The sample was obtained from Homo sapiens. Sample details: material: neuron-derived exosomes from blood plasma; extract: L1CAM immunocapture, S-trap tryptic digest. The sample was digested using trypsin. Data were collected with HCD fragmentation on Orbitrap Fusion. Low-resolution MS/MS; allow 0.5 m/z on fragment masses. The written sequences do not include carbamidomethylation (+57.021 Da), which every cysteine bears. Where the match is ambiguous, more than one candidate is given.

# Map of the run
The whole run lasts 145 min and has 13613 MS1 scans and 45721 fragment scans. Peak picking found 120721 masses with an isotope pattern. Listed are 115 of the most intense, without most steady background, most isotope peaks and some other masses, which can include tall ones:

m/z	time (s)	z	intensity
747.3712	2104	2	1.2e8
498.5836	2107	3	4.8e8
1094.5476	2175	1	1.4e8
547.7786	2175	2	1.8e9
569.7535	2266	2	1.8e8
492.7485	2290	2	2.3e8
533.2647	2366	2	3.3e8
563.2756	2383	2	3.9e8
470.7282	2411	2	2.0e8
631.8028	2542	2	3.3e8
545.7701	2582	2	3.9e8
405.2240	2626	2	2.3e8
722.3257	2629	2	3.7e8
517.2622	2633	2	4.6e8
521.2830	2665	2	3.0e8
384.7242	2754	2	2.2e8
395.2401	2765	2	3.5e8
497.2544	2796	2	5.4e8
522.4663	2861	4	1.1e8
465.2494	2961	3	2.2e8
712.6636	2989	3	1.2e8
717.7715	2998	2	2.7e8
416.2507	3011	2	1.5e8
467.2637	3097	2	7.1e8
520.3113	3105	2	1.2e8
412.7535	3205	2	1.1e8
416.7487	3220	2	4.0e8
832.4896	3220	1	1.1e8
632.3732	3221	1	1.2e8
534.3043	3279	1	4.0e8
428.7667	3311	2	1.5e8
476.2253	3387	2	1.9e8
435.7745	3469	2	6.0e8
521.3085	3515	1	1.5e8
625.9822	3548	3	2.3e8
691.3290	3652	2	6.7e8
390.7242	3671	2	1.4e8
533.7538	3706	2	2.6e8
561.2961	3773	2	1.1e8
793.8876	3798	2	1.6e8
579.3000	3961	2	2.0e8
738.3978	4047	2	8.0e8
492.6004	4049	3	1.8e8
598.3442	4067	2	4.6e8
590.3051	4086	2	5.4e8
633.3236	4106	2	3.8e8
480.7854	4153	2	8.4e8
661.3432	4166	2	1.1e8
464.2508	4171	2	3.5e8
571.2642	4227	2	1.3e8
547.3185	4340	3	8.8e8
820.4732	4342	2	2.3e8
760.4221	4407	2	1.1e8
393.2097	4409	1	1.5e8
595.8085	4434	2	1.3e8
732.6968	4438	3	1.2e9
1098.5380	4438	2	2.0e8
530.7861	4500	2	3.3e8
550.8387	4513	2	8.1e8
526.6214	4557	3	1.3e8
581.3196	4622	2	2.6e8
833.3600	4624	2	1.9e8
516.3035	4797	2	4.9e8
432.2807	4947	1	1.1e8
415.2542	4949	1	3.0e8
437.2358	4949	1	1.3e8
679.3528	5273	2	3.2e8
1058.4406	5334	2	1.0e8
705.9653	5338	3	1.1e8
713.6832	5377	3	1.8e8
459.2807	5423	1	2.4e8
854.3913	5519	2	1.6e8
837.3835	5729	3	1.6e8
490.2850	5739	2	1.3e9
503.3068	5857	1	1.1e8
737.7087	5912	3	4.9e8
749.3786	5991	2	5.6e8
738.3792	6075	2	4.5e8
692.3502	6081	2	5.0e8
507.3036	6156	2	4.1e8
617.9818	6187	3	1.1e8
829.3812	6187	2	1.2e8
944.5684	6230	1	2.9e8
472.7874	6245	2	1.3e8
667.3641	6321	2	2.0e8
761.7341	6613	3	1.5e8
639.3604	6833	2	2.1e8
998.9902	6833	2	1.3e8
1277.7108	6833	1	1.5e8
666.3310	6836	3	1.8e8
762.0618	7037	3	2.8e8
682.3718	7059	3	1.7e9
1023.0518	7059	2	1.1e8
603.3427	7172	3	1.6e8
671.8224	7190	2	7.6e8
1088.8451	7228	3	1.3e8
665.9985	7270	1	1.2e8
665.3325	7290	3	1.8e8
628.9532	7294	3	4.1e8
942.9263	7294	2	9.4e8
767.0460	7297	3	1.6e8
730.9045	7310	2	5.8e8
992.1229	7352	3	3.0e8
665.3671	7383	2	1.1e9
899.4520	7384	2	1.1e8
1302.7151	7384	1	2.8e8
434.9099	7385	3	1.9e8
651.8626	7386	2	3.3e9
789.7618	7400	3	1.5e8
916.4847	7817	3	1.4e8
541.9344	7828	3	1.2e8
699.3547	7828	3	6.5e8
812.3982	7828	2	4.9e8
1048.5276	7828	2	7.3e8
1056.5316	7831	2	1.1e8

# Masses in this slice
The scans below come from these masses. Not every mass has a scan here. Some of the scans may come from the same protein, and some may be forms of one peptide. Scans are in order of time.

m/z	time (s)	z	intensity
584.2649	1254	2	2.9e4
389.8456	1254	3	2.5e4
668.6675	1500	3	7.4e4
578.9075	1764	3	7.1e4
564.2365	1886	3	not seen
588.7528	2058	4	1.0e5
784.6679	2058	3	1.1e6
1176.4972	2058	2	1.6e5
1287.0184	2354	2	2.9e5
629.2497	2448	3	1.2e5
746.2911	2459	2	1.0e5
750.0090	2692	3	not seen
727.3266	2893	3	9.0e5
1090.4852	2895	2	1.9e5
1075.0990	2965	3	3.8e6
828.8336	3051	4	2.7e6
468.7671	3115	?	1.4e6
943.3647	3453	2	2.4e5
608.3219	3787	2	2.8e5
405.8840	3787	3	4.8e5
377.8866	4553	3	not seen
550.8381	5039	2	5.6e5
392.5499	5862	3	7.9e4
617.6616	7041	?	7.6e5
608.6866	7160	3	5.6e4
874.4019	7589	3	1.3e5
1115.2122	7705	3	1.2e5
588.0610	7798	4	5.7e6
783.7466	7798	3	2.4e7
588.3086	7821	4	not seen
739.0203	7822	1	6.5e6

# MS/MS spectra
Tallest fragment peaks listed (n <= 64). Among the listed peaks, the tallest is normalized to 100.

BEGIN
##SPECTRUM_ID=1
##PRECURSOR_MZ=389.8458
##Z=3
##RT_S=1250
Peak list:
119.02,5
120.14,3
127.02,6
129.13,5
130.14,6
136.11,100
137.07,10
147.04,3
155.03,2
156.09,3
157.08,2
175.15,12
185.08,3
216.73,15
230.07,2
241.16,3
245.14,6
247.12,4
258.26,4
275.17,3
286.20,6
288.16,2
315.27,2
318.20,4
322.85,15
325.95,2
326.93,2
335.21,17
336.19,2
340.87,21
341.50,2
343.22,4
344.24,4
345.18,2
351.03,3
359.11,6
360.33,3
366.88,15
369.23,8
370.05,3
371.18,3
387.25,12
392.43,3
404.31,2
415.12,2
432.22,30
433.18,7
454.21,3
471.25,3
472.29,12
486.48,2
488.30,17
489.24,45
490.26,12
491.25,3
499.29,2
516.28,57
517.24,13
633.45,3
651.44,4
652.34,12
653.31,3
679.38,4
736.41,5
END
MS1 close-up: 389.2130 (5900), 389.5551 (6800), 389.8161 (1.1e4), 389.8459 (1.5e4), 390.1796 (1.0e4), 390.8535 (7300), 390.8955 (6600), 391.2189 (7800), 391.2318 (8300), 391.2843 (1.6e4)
Peak labels: {"y_1": 175.15, "y_2": 335.21, "y_3": 432.22, "y_3++": 216.73, "y_4": 489.24, "y_4++": 245.14, "y_5": 652.34, "b_2": 286.20, "b_3": 387.25, "b_4": 516.28, "b_5": 679.38, "b_6": 736.41, "a_1": 129.13, "b_8-H2O++ or a_4": 488.30, "imm. Y": 136.11, "y_3 iso1": 433.18, "y_4 iso1": 490.26, "b_4 iso1": 517.24, "y_5 iso1": 653.31}
Shortlist:
- RETEYGPCR [99%]
From: Insulin-like growth factor-binding protein 3 (IGFBP3, P17936)

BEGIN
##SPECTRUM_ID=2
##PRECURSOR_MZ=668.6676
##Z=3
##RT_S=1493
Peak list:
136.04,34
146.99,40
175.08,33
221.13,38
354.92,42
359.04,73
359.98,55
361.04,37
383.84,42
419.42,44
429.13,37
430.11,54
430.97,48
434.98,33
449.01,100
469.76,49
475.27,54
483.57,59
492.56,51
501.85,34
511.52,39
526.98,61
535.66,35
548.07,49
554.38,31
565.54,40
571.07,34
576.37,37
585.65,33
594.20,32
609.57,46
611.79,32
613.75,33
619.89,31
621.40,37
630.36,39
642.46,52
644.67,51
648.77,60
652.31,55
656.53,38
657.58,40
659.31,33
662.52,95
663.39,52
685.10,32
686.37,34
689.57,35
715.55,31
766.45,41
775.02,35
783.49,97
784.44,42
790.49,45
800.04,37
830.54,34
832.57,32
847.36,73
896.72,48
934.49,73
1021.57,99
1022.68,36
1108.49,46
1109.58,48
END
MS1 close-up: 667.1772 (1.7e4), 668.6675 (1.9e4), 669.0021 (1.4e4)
Peak labels: {"y_1": 146.99, "y_4": 419.42, "y_7": 790.49, "y_8": 847.36, "y_9": 934.49, "y_10": 1021.57, "y_10++": 511.52, "y_11": 1108.49, "b_7": 783.49, "b_8++": 449.01, "b_9++": 492.56, "b_7 iso1": 784.44, "y_10 iso1": 1022.68}
Shortlist:
- RLGR[+0.9840]QGNLSSSGNQEGSQK [50%]
- R[+0.9840]LGRQGNLSSSGNQEGSQK [50%]
Same sequence; the site is what is uncertain.
From: Filaggrin-2 (FLG2, Q5D862), a common contaminant

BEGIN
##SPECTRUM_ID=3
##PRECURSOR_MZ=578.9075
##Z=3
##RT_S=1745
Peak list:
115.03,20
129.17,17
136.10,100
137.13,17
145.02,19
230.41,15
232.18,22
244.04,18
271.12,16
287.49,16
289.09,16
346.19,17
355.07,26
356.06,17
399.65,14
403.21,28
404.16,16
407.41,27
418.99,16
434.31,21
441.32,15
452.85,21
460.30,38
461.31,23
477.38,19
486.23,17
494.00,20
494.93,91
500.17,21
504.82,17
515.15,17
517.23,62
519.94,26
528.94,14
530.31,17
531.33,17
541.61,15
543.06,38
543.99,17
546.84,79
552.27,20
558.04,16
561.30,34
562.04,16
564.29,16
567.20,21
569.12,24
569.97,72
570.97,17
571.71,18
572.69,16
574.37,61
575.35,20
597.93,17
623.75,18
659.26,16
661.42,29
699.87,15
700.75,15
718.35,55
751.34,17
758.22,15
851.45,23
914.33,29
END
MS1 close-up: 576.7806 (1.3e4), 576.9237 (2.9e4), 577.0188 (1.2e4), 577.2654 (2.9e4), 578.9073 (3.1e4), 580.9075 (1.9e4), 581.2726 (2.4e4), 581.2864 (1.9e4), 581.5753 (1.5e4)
Peak labels: {"y_2": 232.18, "y_4": 346.19, "y_5": 403.21, "y_6": 460.30, "y_7": 517.23, "y_8": 574.37, "y_9": 661.42, "y_10": 718.35, "y_11++": 441.32, "b_2": 115.03, "y_15-H2O++": 561.30, "b_4-H2O or y_3-H2O": 271.12, "b_4 or y_3": 289.09, "imm. Y": 136.10, "y_8 iso1": 575.35}
Shortlist:
- GGSSYGSGGGSYGSGGGGGGGR [99%]
From: Keratin, type II cytoskeletal 1 (KRT1, P04264) (or a close relative), a common contaminant

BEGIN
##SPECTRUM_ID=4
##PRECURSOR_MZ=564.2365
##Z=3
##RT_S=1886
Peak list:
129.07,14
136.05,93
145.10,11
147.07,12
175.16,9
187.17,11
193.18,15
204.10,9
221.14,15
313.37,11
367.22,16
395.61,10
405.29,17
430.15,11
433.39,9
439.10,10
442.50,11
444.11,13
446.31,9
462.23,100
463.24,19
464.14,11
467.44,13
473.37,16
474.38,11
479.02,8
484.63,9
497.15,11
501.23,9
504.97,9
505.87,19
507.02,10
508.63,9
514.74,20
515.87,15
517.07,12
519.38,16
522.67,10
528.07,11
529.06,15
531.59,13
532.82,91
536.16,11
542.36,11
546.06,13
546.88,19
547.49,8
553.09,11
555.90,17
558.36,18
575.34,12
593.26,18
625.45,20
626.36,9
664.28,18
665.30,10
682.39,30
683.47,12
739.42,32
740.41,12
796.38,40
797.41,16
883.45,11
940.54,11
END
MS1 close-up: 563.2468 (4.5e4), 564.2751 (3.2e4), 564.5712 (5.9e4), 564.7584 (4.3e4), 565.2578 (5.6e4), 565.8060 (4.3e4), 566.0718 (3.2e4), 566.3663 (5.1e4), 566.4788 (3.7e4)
Peak labels: {"y_1": 147.07, "y_2": 204.10, "y_5": 405.29, "y_6": 462.23, "y_7": 625.45, "y_7++": 313.37, "y_8": 682.39, "y_9": 739.42, "y_10": 796.38, "y_11": 883.45, "y_11++": 442.50, "y_12": 940.54, "b_2": 221.14, "b_6": 593.26, "b_7": 664.28, "y_2-NH3": 187.17, "a_2": 193.18, "prec-H2O+++": 558.36, "imm. Y": 136.05, "y_6 iso1": 463.24, "y_7 iso1": 626.36, "y_8 iso1": 683.47, "y_9 iso1": 740.41, "y_10 iso1": 797.41}
Shortlist:
- YGGGEEASGSGGGYGGGSGK [99%]
From: Keratin, type I cytoskeletal 9 (KRT9, P35527) (or a close relative), a common contaminant

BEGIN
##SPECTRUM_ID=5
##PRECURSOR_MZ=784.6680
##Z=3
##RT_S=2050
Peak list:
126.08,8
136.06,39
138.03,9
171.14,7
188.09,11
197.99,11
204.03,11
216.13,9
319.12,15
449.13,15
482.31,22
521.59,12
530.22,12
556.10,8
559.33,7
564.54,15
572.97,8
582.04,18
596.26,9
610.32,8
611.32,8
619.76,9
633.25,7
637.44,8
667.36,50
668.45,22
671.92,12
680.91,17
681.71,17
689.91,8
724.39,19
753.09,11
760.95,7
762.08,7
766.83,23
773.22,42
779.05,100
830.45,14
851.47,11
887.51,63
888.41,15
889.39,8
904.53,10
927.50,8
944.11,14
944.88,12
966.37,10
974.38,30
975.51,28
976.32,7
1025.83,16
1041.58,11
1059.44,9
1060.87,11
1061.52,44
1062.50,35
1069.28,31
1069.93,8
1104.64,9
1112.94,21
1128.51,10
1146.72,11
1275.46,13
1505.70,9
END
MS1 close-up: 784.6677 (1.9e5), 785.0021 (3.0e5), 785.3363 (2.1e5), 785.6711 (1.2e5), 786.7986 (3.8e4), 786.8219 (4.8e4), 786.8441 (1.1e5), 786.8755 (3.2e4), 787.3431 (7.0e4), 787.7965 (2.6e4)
Peak labels: {"y_3": 319.12, "y_4": 482.31, "y_5": 610.32, "y_6": 667.36, "y_7": 830.45, "y_8": 887.51, "y_9": 974.38, "y_10": 1061.52, "y_17++": 851.47, "y_19++": 944.11, "y_20++": 1025.83, "y_21++": 1069.28, "y_22++": 1112.94, "b_2": 216.13, "b_14++": 689.91, "b_4-NH3": 449.13, "b_6-H2O": 633.25, "b_11-NH3": 1059.44, "b_13-H2O++": 637.44, "b_14-H2O++": 680.91, "b_15-H2O++": 724.39, "b_16-H2O++": 753.09, "a_2": 188.09, "prec-H2O+++": 779.05, "imm. Y": 136.06, "y_6 iso1": 668.45, "y_8 iso1": 888.41, "y_10 iso1": 1062.50}
Shortlist:
- QSSYGQHGSGSSQSSGYGQYGSR [99%]
From: Filaggrin-2 (FLG2, Q5D862), a common contaminant

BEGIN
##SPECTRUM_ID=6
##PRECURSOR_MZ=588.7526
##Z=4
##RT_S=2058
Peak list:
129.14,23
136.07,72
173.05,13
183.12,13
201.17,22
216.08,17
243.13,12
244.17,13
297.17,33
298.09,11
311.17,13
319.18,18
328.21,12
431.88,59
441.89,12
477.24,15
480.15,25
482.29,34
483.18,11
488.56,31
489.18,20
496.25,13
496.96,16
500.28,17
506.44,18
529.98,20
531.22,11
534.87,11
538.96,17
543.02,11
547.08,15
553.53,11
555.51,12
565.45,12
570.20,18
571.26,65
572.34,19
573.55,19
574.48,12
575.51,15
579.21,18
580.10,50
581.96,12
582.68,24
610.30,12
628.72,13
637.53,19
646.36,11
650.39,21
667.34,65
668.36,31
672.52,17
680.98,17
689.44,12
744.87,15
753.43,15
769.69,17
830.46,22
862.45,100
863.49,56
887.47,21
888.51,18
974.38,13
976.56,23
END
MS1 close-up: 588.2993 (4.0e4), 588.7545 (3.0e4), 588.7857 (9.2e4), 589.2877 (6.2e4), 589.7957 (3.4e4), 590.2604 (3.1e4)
The same neutral mass as scan 5, at another charge and at about the same time. Recurring here: that scan's b_2, y_3, y_4, y_5, y_6, y_7, y_8 and y_9.
Peak labels: {"y_3": 319.18, "y_4": 482.29, "y_5": 610.30, "y_6": 667.34, "y_7": 830.46, "y_8": 887.47, "y_9": 974.38, "b_2": 216.08, "b_11++": 538.96, "b_13++": 646.36, "y_2-H2O": 244.17, "b_14-H2O++": 680.98, "imm. Y": 136.07, "y_4 iso1": 483.18, "y_6 iso1": 668.36}
Shortlist:
- QSSYGQHGSGSSQSSGYGQYGSR [99%]
From: Filaggrin-2 (FLG2, Q5D862), a common contaminant

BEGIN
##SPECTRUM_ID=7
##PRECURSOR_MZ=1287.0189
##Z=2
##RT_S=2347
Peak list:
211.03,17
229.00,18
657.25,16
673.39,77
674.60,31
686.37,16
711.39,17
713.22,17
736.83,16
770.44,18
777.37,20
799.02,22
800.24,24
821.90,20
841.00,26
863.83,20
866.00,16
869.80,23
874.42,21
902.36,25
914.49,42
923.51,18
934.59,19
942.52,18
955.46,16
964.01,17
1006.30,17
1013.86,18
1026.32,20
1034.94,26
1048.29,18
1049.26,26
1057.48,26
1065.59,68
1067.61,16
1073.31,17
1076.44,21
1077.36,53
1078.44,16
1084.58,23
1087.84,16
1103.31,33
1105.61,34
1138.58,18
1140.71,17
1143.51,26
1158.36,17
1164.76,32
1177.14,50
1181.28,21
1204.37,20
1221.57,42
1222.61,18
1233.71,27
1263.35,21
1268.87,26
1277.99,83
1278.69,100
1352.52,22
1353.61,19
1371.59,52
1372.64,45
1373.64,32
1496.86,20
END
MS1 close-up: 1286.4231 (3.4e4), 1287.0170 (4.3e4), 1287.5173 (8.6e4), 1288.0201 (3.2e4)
Peak labels: {"y_7": 713.22, "y_8": 770.44, "y_10": 914.49, "y_11": 1077.36, "y_12": 1164.76, "y_13": 1221.57, "y_16++": 736.83, "y_24++": 1048.29, "y_25++": 1076.44, "y_28++": 1177.14, "b_15": 1158.36, "b_17": 1352.52, "b_8-H2O": 711.39, "b_13-H2O": 1026.32, "a_11 or b_22++": 902.36, "prec-H2O++": 1277.99, "y_11 iso1": 1078.44, "y_13 iso1": 1222.61, "b_17 iso1": 1353.61}
Shortlist:
- YGSGGGSYGSGGGGGGHGSYGSGSSSGGYR [90%]
From: Keratin, type II cytoskeletal 1 (KRT1, P04264) (or a close relative), a common contaminant

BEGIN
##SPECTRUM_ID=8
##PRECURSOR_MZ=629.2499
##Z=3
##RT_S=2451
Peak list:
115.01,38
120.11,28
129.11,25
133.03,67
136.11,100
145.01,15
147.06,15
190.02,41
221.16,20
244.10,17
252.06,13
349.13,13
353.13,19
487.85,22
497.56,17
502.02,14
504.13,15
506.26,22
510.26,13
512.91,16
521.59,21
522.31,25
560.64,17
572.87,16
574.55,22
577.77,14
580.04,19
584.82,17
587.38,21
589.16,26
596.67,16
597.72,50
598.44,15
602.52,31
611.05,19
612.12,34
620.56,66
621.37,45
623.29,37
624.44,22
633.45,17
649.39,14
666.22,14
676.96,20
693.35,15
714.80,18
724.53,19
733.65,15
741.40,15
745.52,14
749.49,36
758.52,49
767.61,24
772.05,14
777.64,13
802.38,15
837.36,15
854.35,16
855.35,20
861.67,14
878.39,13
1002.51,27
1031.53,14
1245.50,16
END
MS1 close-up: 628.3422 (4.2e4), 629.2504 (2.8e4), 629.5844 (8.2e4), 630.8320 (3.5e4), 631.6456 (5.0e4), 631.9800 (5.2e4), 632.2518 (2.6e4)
Peak labels: {"y_2": 133.03, "y_3": 190.02, "y_4": 353.13, "y_12": 1031.53, "b_2": 115.01, "b_12": 855.35, "b_13": 1002.51, "b_13++": 502.02, "b_16": 1245.50, "b_20++": 767.61, "b_19-H2O++": 714.80, "b_20-H2O++": 758.52, "imm. F": 120.11, "imm. Y": 136.11}
Shortlist:
- GGSGGSHGGGSGFGGESGGSYGGG [90%]
From: Keratin, type I cytoskeletal 9 (KRT9, P35527) (or a close relative), a common contaminant

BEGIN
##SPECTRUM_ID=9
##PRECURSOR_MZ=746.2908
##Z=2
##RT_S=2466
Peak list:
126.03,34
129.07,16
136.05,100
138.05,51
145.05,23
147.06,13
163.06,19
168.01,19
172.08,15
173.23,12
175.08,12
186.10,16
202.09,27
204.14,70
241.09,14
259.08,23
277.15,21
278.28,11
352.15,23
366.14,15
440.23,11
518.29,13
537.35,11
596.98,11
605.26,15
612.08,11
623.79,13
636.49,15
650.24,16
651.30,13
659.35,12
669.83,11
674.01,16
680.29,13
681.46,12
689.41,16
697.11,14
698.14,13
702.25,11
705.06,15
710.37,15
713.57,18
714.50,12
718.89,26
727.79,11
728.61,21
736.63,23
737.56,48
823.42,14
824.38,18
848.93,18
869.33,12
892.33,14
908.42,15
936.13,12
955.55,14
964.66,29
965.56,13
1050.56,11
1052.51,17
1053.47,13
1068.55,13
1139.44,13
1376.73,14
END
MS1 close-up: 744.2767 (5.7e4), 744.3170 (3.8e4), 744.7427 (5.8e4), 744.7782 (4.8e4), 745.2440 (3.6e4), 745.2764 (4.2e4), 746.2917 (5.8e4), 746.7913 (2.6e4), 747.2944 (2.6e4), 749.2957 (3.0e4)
Peak labels: {"y_2": 163.06, "y_4": 277.15, "y_5": 440.23, "y_12": 869.33, "b_3": 202.09, "b_4": 259.08, "b_9": 680.29, "b_15": 1052.51, "y_2-H2O": 145.05, "b_4-H2O": 241.09, "b_8-H2O": 605.26, "prec-H2O++": 737.56, "imm. Y": 136.05, "b_15 iso1": 1053.47}
Shortlist:
- GGSGGSYGGGGSGGGYGGGS [90%]
From: Keratin, type I cytoskeletal 9 (KRT9, P35527) (or a close relative), a common contaminant

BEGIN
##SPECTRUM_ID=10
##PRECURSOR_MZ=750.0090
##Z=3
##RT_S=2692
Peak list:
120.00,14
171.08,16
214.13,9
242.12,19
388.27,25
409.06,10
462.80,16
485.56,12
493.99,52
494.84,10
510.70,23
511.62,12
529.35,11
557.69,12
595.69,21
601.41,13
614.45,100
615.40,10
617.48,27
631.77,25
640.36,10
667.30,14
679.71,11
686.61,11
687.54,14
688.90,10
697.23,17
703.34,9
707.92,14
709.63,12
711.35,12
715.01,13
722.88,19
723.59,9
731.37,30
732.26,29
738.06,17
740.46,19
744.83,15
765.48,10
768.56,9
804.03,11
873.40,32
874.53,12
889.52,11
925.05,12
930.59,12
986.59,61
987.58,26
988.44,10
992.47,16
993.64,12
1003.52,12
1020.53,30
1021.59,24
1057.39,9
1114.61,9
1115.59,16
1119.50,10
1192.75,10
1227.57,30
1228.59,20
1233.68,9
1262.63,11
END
Peak labels: none
Shortlist: no reliable match

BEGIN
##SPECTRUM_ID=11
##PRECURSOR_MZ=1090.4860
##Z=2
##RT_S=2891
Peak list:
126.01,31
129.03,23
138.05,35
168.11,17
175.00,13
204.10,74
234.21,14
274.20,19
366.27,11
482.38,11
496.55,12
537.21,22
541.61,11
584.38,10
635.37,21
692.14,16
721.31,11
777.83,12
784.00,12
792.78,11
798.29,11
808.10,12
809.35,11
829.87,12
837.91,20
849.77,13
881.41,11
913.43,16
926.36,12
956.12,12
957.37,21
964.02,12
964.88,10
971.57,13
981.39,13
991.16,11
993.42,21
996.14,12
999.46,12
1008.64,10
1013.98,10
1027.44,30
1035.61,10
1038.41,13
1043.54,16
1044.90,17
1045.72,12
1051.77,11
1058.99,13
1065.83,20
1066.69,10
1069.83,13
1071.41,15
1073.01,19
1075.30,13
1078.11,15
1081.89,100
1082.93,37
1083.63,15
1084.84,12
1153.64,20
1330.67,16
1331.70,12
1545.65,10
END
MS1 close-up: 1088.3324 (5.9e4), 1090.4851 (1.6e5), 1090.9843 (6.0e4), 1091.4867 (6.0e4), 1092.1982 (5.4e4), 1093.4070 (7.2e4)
Peak labels: {"y_2": 234.21, "y_5": 537.21, "y_7": 798.29, "y_8": 926.36, "y_9": 1027.44, "y_12": 1330.67, "y_14": 1545.65, "y_15++": 837.91, "b_5": 635.37, "b_9": 1038.41, "b_10": 1153.64, "y_1-H2O": 129.03, "prec-H2O++": 1081.89, "y_12 iso1": 1331.70}
Shortlist:
- KVDYESQSTDTQNFSSESK [99%]
From: Insulin-like growth factor-binding protein 3 (IGFBP3, P17936)

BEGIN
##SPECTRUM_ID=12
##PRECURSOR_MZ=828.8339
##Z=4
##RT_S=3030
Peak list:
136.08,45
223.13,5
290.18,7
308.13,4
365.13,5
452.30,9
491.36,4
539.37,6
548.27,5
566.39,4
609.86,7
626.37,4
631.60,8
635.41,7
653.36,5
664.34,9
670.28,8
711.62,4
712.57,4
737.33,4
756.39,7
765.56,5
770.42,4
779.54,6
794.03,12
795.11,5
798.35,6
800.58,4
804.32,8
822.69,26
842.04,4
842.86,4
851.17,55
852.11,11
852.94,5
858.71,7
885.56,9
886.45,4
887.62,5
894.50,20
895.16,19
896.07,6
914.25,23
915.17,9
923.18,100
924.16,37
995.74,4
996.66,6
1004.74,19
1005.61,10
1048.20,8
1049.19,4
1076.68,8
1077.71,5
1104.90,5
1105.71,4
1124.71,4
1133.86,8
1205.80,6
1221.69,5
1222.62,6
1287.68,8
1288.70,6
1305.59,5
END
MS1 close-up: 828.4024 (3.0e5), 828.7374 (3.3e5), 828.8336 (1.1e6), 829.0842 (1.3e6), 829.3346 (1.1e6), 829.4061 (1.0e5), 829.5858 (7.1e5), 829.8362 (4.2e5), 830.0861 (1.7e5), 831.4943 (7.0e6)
Compared with scan 7, the neutral mass is about 739.28 Da heavier. The peaks in common include scan 7's y_8, y_13, y_24++ and y_25++.
Peak labels: {"y_6": 626.37, "y_8": 770.42, "y_13": 1221.69, "y_17++": 765.56, "y_18++": 794.03, "y_19++": 822.69, "y_20++": 851.17, "y_21++": 894.50, "y_22++": 923.18, "y_23++": 1004.74, "y_23+++": 670.28, "y_24++": 1048.20, "y_25++": 1076.68, "y_27++": 1133.86, "y_29++": 1205.80, "y_29+++": 804.32, "b_3": 308.13, "b_4": 365.13, "b_7": 566.39, "b_8": 653.36, "b_16": 1305.59, "b_3-H2O": 290.18, "b_7-H2O": 548.27, "y_4 or b_5": 452.30, "y_23-H2O+++ or y_23-NH3+++": 664.34, "y_21-H2O++ or b_10-H2O": 885.56, "y_10 or y_22-H2O++": 914.25, "imm. Y": 136.08}
Shortlist:
- GSYGSGGSSYGSGGGSYGSGGGGGGHGSYGSGSSSGGYR [99%]
From: Keratin, type II cytoskeletal 1 (KRT1, P04264) (or a close relative), a common contaminant

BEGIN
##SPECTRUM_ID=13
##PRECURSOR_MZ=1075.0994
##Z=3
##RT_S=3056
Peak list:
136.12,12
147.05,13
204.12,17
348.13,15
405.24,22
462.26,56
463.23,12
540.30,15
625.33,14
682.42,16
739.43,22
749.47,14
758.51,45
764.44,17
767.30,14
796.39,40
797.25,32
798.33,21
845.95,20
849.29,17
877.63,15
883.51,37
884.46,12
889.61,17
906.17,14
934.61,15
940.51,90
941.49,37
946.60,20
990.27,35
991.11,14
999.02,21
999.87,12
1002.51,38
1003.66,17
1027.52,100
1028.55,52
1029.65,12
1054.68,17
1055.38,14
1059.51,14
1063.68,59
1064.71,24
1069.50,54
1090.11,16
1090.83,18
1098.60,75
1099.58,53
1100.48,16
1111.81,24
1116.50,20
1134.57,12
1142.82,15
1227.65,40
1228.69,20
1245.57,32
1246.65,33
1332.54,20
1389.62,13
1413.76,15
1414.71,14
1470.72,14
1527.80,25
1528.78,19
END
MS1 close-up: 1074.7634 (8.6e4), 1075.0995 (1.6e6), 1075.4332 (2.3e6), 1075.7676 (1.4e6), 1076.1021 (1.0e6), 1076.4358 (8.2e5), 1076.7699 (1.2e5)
Relative to scan 8, the neutral mass is about 1337.55 Da heavier. Recurring here: scan 8's b_13, b_16 and b_20++. Shifted by that mass: that scan's y_2 to 1470.72 (y_18 here), y_3 to 1527.80 (y_19 here).
Peak labels: {"y_1": 147.05, "y_2": 204.12, "y_4": 348.13, "y_5": 405.24, "y_6": 462.26, "y_7": 625.33, "y_8": 682.42, "y_9": 739.43, "y_10": 796.39, "y_11": 883.51, "y_12": 940.51, "y_13": 1027.52, "y_14": 1098.60, "y_15": 1227.65, "y_17": 1413.76, "y_18": 1470.72, "y_19": 1527.80, "y_19++": 764.44, "y_20++": 845.95, "y_21++": 889.61, "y_23++": 946.60, "y_24++": 990.27, "y_27++": 1111.81, "b_7": 540.30, "b_13": 1002.51, "b_14": 1059.51, "b_15": 1116.50, "b_16": 1245.57, "b_17": 1332.54, "b_18": 1389.62, "b_20++": 767.30, "b_21++": 849.29, "b_22++": 877.63, "b_23++": 906.17, "b_24++": 934.61, "b_25++": 999.02, "b_26++": 1063.68, "b_28++": 1142.82, "b_20-H2O++": 758.51, "b_27-H2O++": 1090.11, "y_25++ or b_26-H2O++": 1054.68, "prec-H2O+++": 1069.50, "imm. Y": 136.12, "y_6 iso1": 463.23, "y_11 iso1": 884.46, "y_12 iso1": 941.49, "b_13 iso1": 1003.66, "y_13 iso1": 1028.55, "y_14 iso1": 1099.58, "y_15 iso1": 1228.69, "y_17 iso1": 1414.71, "y_19 iso1": 1528.78}
Shortlist:
- GGSGGSHGGGSGFGGESGGSYGGGEEASGSGGGYGGGSGK [99%]
From: Keratin, type I cytoskeletal 9 (KRT9, P35527) (or a close relative), a common contaminant

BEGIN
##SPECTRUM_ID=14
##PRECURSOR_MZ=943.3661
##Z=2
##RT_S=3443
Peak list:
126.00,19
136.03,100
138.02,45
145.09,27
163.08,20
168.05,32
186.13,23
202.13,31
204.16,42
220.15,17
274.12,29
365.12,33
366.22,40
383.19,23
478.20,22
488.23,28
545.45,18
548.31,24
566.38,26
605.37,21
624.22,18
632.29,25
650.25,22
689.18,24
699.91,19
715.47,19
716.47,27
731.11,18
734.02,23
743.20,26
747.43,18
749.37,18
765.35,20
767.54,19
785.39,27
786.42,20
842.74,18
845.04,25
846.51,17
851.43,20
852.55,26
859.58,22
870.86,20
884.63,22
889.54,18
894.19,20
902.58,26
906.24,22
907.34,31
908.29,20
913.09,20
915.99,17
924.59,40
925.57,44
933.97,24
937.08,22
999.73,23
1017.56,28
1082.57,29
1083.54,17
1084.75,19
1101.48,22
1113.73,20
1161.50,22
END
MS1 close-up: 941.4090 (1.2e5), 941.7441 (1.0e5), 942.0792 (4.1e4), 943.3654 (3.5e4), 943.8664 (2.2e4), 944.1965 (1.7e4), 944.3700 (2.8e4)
Peak labels: {"y_2": 163.08, "y_3": 220.15, "y_4": 383.19, "y_10": 785.39, "b_9": 650.25, "b_12": 851.43, "b_14": 1101.48, "y_2-H2O": 145.09, "y_4-H2O": 365.12, "b_7-H2O": 488.23, "b_9-H2O": 632.29, "b_10-H2O": 689.18, "a_7": 478.20, "imm. Y": 136.03}
Shortlist:
- GGGGGGYGSGGSSYGSGGGSYGSG [90%]
From: Keratin, type II cytoskeletal 1 (KRT1, P04264) (or a close relative), a common contaminant

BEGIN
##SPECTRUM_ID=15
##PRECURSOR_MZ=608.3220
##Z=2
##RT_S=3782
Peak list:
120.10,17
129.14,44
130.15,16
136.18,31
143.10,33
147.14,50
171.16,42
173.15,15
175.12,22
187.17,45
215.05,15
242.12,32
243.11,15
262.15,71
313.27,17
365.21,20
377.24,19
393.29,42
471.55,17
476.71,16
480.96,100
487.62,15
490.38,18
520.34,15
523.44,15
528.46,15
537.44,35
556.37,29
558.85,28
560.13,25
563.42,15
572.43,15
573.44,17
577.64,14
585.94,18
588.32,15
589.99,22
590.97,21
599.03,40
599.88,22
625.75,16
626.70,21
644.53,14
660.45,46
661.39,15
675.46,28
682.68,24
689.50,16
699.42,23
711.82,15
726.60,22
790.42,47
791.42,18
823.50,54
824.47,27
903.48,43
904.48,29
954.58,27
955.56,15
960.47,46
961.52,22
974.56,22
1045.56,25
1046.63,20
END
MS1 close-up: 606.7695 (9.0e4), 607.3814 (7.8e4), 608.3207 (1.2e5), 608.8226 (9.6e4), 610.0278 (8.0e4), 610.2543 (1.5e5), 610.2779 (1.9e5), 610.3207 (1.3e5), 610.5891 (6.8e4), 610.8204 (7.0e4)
Peak labels: {"y_1": 147.14, "y_2": 262.15, "y_3": 377.24, "y_4": 490.38, "y_6": 660.45, "y_7": 823.50, "y_8": 960.47, "y_8++": 480.96, "y_9++": 537.44, "b_2": 143.10, "b_4": 393.29, "b_5": 556.37, "b_7": 726.60, "b_9": 954.58, "y_1-H2O": 129.14, "a_4": 365.21, "imm. Y": 136.18, "y_6 iso1": 661.39, "y_7 iso1": 824.47, "b_9 iso1": 955.56, "y_8 iso1": 961.52}
Shortlist:
- AAIHYGILDDK [99%]
From: Cysteine-rich secretory protein LCCL domain-containing 2 (CRISPLD2, Q9H0B8)

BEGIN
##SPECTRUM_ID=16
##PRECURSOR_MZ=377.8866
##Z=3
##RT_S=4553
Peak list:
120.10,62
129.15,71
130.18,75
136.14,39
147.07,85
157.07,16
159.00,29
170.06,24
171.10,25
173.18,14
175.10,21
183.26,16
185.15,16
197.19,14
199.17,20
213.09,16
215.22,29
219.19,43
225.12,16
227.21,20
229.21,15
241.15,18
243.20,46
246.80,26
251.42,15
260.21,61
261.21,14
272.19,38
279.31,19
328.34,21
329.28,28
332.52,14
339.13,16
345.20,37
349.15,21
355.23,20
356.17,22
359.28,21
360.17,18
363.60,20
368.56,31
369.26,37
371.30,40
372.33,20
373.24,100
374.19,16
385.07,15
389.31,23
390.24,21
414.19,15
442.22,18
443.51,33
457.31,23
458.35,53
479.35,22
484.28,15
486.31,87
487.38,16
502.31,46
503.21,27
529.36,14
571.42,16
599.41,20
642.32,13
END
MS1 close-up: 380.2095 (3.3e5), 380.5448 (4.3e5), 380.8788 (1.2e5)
Peak labels: {"y_1": 147.07, "y_2": 260.21, "y_3": 373.24, "y_4": 486.31, "y_8++": 502.31, "y_3-H2O": 355.23, "y_3-NH3": 356.17, "y_3 iso1": 374.19, "y_4 iso1": 487.38}
Shortlist:
- KEEVCLLLK [85%]
From: Protein SLX4IP (SLX4IP, Q5VYV7)

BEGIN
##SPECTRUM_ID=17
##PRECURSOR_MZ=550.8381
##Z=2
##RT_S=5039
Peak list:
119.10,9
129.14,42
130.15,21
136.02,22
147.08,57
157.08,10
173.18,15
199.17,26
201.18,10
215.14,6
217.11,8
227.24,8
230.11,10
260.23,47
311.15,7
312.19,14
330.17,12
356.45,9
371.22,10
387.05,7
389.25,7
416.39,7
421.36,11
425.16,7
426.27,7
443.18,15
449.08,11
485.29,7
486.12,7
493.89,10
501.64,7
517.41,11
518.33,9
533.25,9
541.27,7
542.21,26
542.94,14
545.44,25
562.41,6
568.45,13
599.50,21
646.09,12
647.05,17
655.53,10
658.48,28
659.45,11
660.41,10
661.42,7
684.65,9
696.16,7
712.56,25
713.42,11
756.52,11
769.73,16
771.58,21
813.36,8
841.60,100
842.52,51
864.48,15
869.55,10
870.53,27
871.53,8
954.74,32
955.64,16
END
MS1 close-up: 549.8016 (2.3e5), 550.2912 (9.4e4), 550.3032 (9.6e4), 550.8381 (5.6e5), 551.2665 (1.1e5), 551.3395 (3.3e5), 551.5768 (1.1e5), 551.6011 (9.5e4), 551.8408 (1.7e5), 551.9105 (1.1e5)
Peak labels: {"y_1": 147.08, "y_2": 260.23, "y_4": 501.64, "b_2": 230.11, "b_8": 841.60, "b_9": 954.74, "y_1-H2O": 129.14, "prec-H2O++": 542.21, "b_8 iso1": 842.52, "b_9 iso1": 955.64}
Shortlist:
- KTGSPEIKLK [40%]
- KDKEVIQLK [25%]
- RDTLLLELK [15%]
More than one peptide fits the precursor and some of the fragments.
From: Histone-lysine N-methyltransferase NSD3 (NSD3, Q9BZ95), if the peptide is right

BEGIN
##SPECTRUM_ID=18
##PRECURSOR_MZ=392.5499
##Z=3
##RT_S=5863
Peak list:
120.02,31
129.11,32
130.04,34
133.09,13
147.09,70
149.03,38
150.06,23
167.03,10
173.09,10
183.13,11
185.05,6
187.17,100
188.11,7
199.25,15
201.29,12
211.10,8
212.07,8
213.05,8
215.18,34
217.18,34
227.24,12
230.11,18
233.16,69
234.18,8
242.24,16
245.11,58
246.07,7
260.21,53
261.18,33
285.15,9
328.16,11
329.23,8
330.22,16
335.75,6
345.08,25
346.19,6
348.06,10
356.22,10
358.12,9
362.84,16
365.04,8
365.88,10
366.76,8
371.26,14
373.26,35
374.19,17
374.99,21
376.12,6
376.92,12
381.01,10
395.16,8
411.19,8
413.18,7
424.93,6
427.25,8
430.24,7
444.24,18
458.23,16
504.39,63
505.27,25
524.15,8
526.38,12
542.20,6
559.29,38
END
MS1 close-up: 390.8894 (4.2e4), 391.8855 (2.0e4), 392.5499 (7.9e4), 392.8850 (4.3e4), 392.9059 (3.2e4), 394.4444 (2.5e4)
Peak labels: {"y_1": 147.09, "y_2": 260.21, "y_3": 373.26, "y_4": 504.39, "b_2": 215.18, "b_3": 330.22, "b_4": 444.24, "b_5": 559.29, "y_1-H2O": 129.11, "y_2-H2O": 242.24, "b_4-NH3": 427.25, "b_5-NH3": 542.20, "a_2": 187.17, "y_4 iso1": 505.27}
Shortlist:
- TLN[+0.9840]NDIMLIK [60%]
- TLNN[+0.9840]DIMLIK [40%]
Same sequence; the site is what is uncertain.
From: Serine protease 1 (PRSS1, P07477)

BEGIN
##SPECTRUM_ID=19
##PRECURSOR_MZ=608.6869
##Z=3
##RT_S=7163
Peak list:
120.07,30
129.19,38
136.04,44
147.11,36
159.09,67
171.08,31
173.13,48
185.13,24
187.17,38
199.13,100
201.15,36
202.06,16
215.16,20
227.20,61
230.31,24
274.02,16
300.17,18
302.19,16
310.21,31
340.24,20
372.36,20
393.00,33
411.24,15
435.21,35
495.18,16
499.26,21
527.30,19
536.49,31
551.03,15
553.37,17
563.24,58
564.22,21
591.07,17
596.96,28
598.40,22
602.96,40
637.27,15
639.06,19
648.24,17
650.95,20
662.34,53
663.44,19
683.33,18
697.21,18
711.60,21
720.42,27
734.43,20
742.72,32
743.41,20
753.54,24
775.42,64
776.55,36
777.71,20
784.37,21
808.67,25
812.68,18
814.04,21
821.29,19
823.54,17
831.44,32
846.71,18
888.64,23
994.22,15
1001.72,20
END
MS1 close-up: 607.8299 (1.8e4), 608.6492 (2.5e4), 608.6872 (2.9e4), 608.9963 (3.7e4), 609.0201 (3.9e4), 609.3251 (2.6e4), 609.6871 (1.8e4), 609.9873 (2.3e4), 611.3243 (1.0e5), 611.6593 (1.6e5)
Peak labels: {"y_3": 435.21, "y_4": 563.24, "y_5": 662.34, "y_6": 775.42, "y_9++": 536.49, "y_12++": 650.95, "b_2": 227.20, "b_3": 340.24, "b_8": 753.54, "a_2": 199.13, "prec-H2O+++": 602.96, "y_4 iso1": 564.22, "y_5 iso1": 663.44, "y_6 iso1": 776.55}
Shortlist:
- LIILAN[+0.9840]GGPQALVQIM[+15.9949]R [95%]
From: Junction plakoglobin (JUP, P14923)

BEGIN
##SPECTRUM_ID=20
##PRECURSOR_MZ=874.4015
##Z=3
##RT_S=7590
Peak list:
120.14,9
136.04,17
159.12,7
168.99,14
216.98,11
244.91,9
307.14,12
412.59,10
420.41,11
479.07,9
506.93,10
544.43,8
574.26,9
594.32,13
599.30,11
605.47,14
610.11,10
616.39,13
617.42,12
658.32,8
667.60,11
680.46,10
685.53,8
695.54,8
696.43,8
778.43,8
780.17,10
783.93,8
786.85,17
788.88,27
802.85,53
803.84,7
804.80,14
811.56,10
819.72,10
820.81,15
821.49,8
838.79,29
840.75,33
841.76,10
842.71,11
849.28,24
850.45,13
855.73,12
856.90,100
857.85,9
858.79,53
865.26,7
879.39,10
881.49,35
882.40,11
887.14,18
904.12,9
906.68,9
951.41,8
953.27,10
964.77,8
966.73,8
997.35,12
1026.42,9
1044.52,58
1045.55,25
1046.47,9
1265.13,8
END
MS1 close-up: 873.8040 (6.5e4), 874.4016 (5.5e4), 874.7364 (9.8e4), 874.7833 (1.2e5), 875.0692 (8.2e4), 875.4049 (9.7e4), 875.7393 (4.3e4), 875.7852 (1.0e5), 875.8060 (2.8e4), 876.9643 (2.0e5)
Peak labels: {"y_2": 307.14, "y_3": 420.41, "y_5": 594.32, "y_6": 695.54, "y_8": 881.49, "y_9": 1044.52, "y_14++": 788.88, "y_15++": 838.79, "y_16++": 887.14, "b_6": 778.43, "b_7": 849.28, "b_16++": 906.68, "b_5-H2O": 574.26, "b_11-H2O++": 616.39, "a_7": 821.49, "imm. F": 120.14, "imm. Y": 136.04, "imm. W": 159.12, "b_7 iso1": 850.45, "y_8 iso1": 882.40}
Shortlist:
- DEPSYWAPVFGTNIYADTSSICK [99%]
From: Cysteine-rich secretory protein LCCL domain-containing 2 (CRISPLD2, Q9H0B8)

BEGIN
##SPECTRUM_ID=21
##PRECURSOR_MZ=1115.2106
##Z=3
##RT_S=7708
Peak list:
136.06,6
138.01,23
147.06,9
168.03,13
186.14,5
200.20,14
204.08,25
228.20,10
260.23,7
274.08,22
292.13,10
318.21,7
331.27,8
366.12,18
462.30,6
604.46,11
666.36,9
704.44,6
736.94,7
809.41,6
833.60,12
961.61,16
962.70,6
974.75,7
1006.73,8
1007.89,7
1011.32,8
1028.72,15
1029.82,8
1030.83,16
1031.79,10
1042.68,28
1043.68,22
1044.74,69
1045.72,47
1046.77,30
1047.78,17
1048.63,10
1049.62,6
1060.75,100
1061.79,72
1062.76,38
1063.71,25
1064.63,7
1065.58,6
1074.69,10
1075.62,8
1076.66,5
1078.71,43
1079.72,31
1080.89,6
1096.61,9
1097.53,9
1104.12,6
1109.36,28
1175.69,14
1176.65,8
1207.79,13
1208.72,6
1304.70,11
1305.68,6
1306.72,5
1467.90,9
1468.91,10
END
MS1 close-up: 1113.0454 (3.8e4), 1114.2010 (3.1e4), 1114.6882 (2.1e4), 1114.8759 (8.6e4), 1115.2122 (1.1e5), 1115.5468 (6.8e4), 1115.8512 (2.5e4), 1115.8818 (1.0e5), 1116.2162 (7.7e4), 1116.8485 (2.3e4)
Peak labels: {"y_1": 147.06, "y_2": 260.23, "y_3": 331.27, "y_4": 462.30, "y_6": 704.44, "y_7": 833.60, "y_8": 961.61, "y_9": 1074.69, "y_10": 1175.69, "y_11": 1304.70, "y_12": 1467.90, "y_17++": 1042.68, "b_2": 228.20, "b_9": 1044.74, "b_6-NH3": 666.36, "b_17-H2O++": 1011.32, "a_2": 200.20, "prec-H2O+++": 1109.36, "imm. Y": 136.06, "y_8 iso1": 962.70, "b_9 iso1": 1045.72, "y_9 iso1": 1075.62, "y_10 iso1": 1176.65, "y_11 iso1": 1305.68, "y_12 iso1": 1468.91}
Shortlist:
- QVLDNLTMEKSDLEMQYETLQEELMALK selected as M+1 [65%]
- QVLDN[+0.9840]LTMEKSDLEMQYETLQEELMALK [15%]
The 1 Da shift has two readings: isotope or deamidation.
From: Keratin, type I cytoskeletal 9 (KRT9, P35527) (or a close relative), a common contaminant, if the peptide is right

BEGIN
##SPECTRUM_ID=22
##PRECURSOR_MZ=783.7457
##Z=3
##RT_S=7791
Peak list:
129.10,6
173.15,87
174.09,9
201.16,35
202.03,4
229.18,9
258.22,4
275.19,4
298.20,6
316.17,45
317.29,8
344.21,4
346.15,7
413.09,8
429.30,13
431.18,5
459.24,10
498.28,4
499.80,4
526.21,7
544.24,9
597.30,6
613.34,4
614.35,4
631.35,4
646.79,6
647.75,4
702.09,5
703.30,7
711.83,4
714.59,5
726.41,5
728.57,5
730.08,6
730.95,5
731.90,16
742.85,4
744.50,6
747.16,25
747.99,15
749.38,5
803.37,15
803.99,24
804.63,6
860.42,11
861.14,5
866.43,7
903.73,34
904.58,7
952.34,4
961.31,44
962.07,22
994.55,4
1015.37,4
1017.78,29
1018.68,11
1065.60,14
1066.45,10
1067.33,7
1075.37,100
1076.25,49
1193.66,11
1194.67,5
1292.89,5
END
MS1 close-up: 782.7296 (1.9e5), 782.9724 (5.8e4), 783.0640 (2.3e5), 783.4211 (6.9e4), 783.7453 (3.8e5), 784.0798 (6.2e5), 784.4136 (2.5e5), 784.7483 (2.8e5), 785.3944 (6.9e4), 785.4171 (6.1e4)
Peak labels: {"y_2": 275.19, "y_3": 346.15, "y_4": 459.24, "y_7": 866.43, "y_8": 994.55, "y_9": 1065.60, "y_10": 1193.66, "y_10++": 597.30, "y_11++": 646.79, "y_13++": 747.16, "y_14++": 803.37, "y_15++": 860.42, "y_16++": 903.73, "y_17++": 961.31, "y_18++": 1017.78, "y_19++": 1075.37, "b_2": 201.16, "b_3": 316.17, "b_4": 429.30, "b_5": 544.24, "b_6": 631.35, "b_7": 744.50, "y_1-H2O": 129.10, "y_2-NH3": 258.22, "b_3-H2O": 298.20, "b_5-H2O": 526.21, "b_6-H2O": 613.34, "b_7-H2O": 726.41, "a_2": 173.15, "y_9 iso1": 1066.45, "y_10 iso1": 1194.67}
Shortlist:
- SLDLDSIIAEVKAQYEDIAQK [99%]
From: Keratin, type II cytoskeletal 1 (KRT1, P04264) (or a close relative), a common contaminant

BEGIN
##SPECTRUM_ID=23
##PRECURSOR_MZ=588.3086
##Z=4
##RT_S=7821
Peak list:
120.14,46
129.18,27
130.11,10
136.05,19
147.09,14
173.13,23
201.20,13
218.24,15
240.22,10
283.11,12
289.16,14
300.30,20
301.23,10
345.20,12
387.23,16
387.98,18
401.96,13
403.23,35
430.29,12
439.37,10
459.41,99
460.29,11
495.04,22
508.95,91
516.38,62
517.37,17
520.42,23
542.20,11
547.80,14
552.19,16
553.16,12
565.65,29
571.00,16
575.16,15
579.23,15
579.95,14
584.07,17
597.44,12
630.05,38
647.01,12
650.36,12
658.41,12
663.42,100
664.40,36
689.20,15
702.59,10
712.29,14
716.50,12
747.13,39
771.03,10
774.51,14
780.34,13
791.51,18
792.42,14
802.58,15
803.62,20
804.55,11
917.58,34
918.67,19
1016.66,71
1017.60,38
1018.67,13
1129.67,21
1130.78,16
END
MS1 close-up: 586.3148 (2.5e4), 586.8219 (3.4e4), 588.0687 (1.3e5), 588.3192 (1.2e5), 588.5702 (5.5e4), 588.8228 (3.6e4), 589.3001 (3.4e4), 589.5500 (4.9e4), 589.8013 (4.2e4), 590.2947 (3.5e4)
Peak labels: {"y_1": 147.09, "y_5": 575.16, "y_12++": 712.29, "y_13++": 747.13, "b_2": 201.20, "y_1-H2O": 129.18, "b_10-H2O++": 520.42, "a_2": 173.13, "prec-H2O++++": 584.07, "imm. Y": 136.05}
Shortlist:
- SLDLDSIIAEVKAQYEDIAQ[+0.9840]K [50%]
- SLDLDSIIAEVKAQYEDIAQK selected as M+1 [30%]
From: Keratin, type II cytoskeletal 1 (KRT1, P04264) (or a close relative), a common contaminant, if the peptide is right

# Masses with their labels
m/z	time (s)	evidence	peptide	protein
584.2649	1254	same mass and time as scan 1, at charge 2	RETEYGPCR	IGFBP3
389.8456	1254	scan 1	RETEYGPCR	IGFBP3
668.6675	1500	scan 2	RLGR[+0.9840]QGNLSSSGNQEGSQK (site uncertain)	FLG2, a contaminant
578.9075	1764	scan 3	GGSSYGSGGGSYGSGGGGGGGR	KRT1 (or a close relative), a contaminant
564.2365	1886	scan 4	YGGGEEASGSGGGYGGGSGK	KRT9 (or a close relative), a contaminant
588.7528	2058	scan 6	QSSYGQHGSGSSQSSGYGQYGSR	FLG2, a contaminant
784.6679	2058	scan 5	QSSYGQHGSGSSQSSGYGQYGSR	FLG2, a contaminant
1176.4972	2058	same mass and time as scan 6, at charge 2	QSSYGQHGSGSSQSSGYGQYGSR	FLG2, a contaminant
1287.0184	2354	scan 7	YGSGGGSYGSGGGGGGHGSYGSGSSSGGYR	KRT1 (or a close relative), a contaminant
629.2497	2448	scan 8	GGSGGSHGGGSGFGGESGGSYGGG	KRT9 (or a close relative), a contaminant
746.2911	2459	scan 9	GGSGGSYGGGGSGGGYGGGS	KRT9 (or a close relative), a contaminant
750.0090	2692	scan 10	no label	-
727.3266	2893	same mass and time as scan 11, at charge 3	KVDYESQSTDTQNFSSESK	IGFBP3
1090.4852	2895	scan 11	KVDYESQSTDTQNFSSESK	IGFBP3
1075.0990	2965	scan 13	GGSGGSHGGGSGFGGESGGSYGGGEEASGSGGGYGGGSGK	KRT9 (or a close relative), a contaminant
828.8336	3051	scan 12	GSYGSGGSSYGSGGGSYGSGGGGGGHGSYGSGSSSGGYR	KRT1 (or a close relative), a contaminant
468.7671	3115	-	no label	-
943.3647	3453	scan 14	GGGGGGYGSGGSSYGSGGGSYGSG	KRT1 (or a close relative), a contaminant
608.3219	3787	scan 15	AAIHYGILDDK	CRISPLD2
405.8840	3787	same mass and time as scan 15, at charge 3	AAIHYGILDDK	CRISPLD2
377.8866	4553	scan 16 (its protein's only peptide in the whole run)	KEEVCLLLK	SLX4IP (rests on one peptide)
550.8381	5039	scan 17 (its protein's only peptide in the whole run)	KTGSPEIKLK (only a guess)	NSD3, if the peptide is right (rests on one peptide)
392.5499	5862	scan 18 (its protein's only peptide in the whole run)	TLN[+0.9840]NDIMLIK (site uncertain)	PRSS1 (rests on one peptide)
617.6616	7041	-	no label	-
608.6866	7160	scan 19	LIILAN[+0.9840]GGPQALVQIM[+15.9949]R	JUP
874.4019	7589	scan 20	DEPSYWAPVFGTNIYADTSSICK	CRISPLD2
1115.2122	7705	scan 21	QVLDNLTMEKSDLEMQYETLQEELMALK selected as M+1 (uncertain)	KRT9 (or a close relative), a contaminant, if the peptide is right
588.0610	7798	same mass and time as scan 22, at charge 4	SLDLDSIIAEVKAQYEDIAQK	KRT1 (or a close relative), a contaminant
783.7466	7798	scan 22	SLDLDSIIAEVKAQYEDIAQK	KRT1 (or a close relative), a contaminant
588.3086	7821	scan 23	SLDLDSIIAEVKAQYEDIAQ[+0.9840]K (uncertain)	KRT1 (or a close relative), a contaminant, if the peptide is right
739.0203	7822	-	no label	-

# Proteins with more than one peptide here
- Scans 1 and 11: 2 peptides of Insulin-like growth factor-binding protein 3 (IGFBP3, P17936). These scans cover residues 187-214 of its 291 residues.
- Scans 2, 5 and 6: 2 peptides of Filaggrin-2 (FLG2, Q5D862), a common contaminant. These scans cover residues 161-179 and 540-562 of its 2391 residues.
- Scans 3, 7, 12, 14 and 22: 5 peptides of Keratin, type II cytoskeletal 1 (KRT1, P04264), a common contaminant. These scans cover residues 344-364 and 519-588 of its 644 residues. Scan 23 may belong here too.
- Scans 4, 8, 9 and 13: 4 peptides of Keratin, type I cytoskeletal 9 (KRT9, P35527), a common contaminant. These scans cover residues 491-510 and 580-619 of its 623 residues. Scan 21 may belong here too.
- Scans 15 and 20: 2 peptides of Cysteine-rich secretory protein LCCL domain-containing 2 (CRISPLD2, Q9H0B8). These scans cover residues 334-344 and 419-441 of its 497 residues.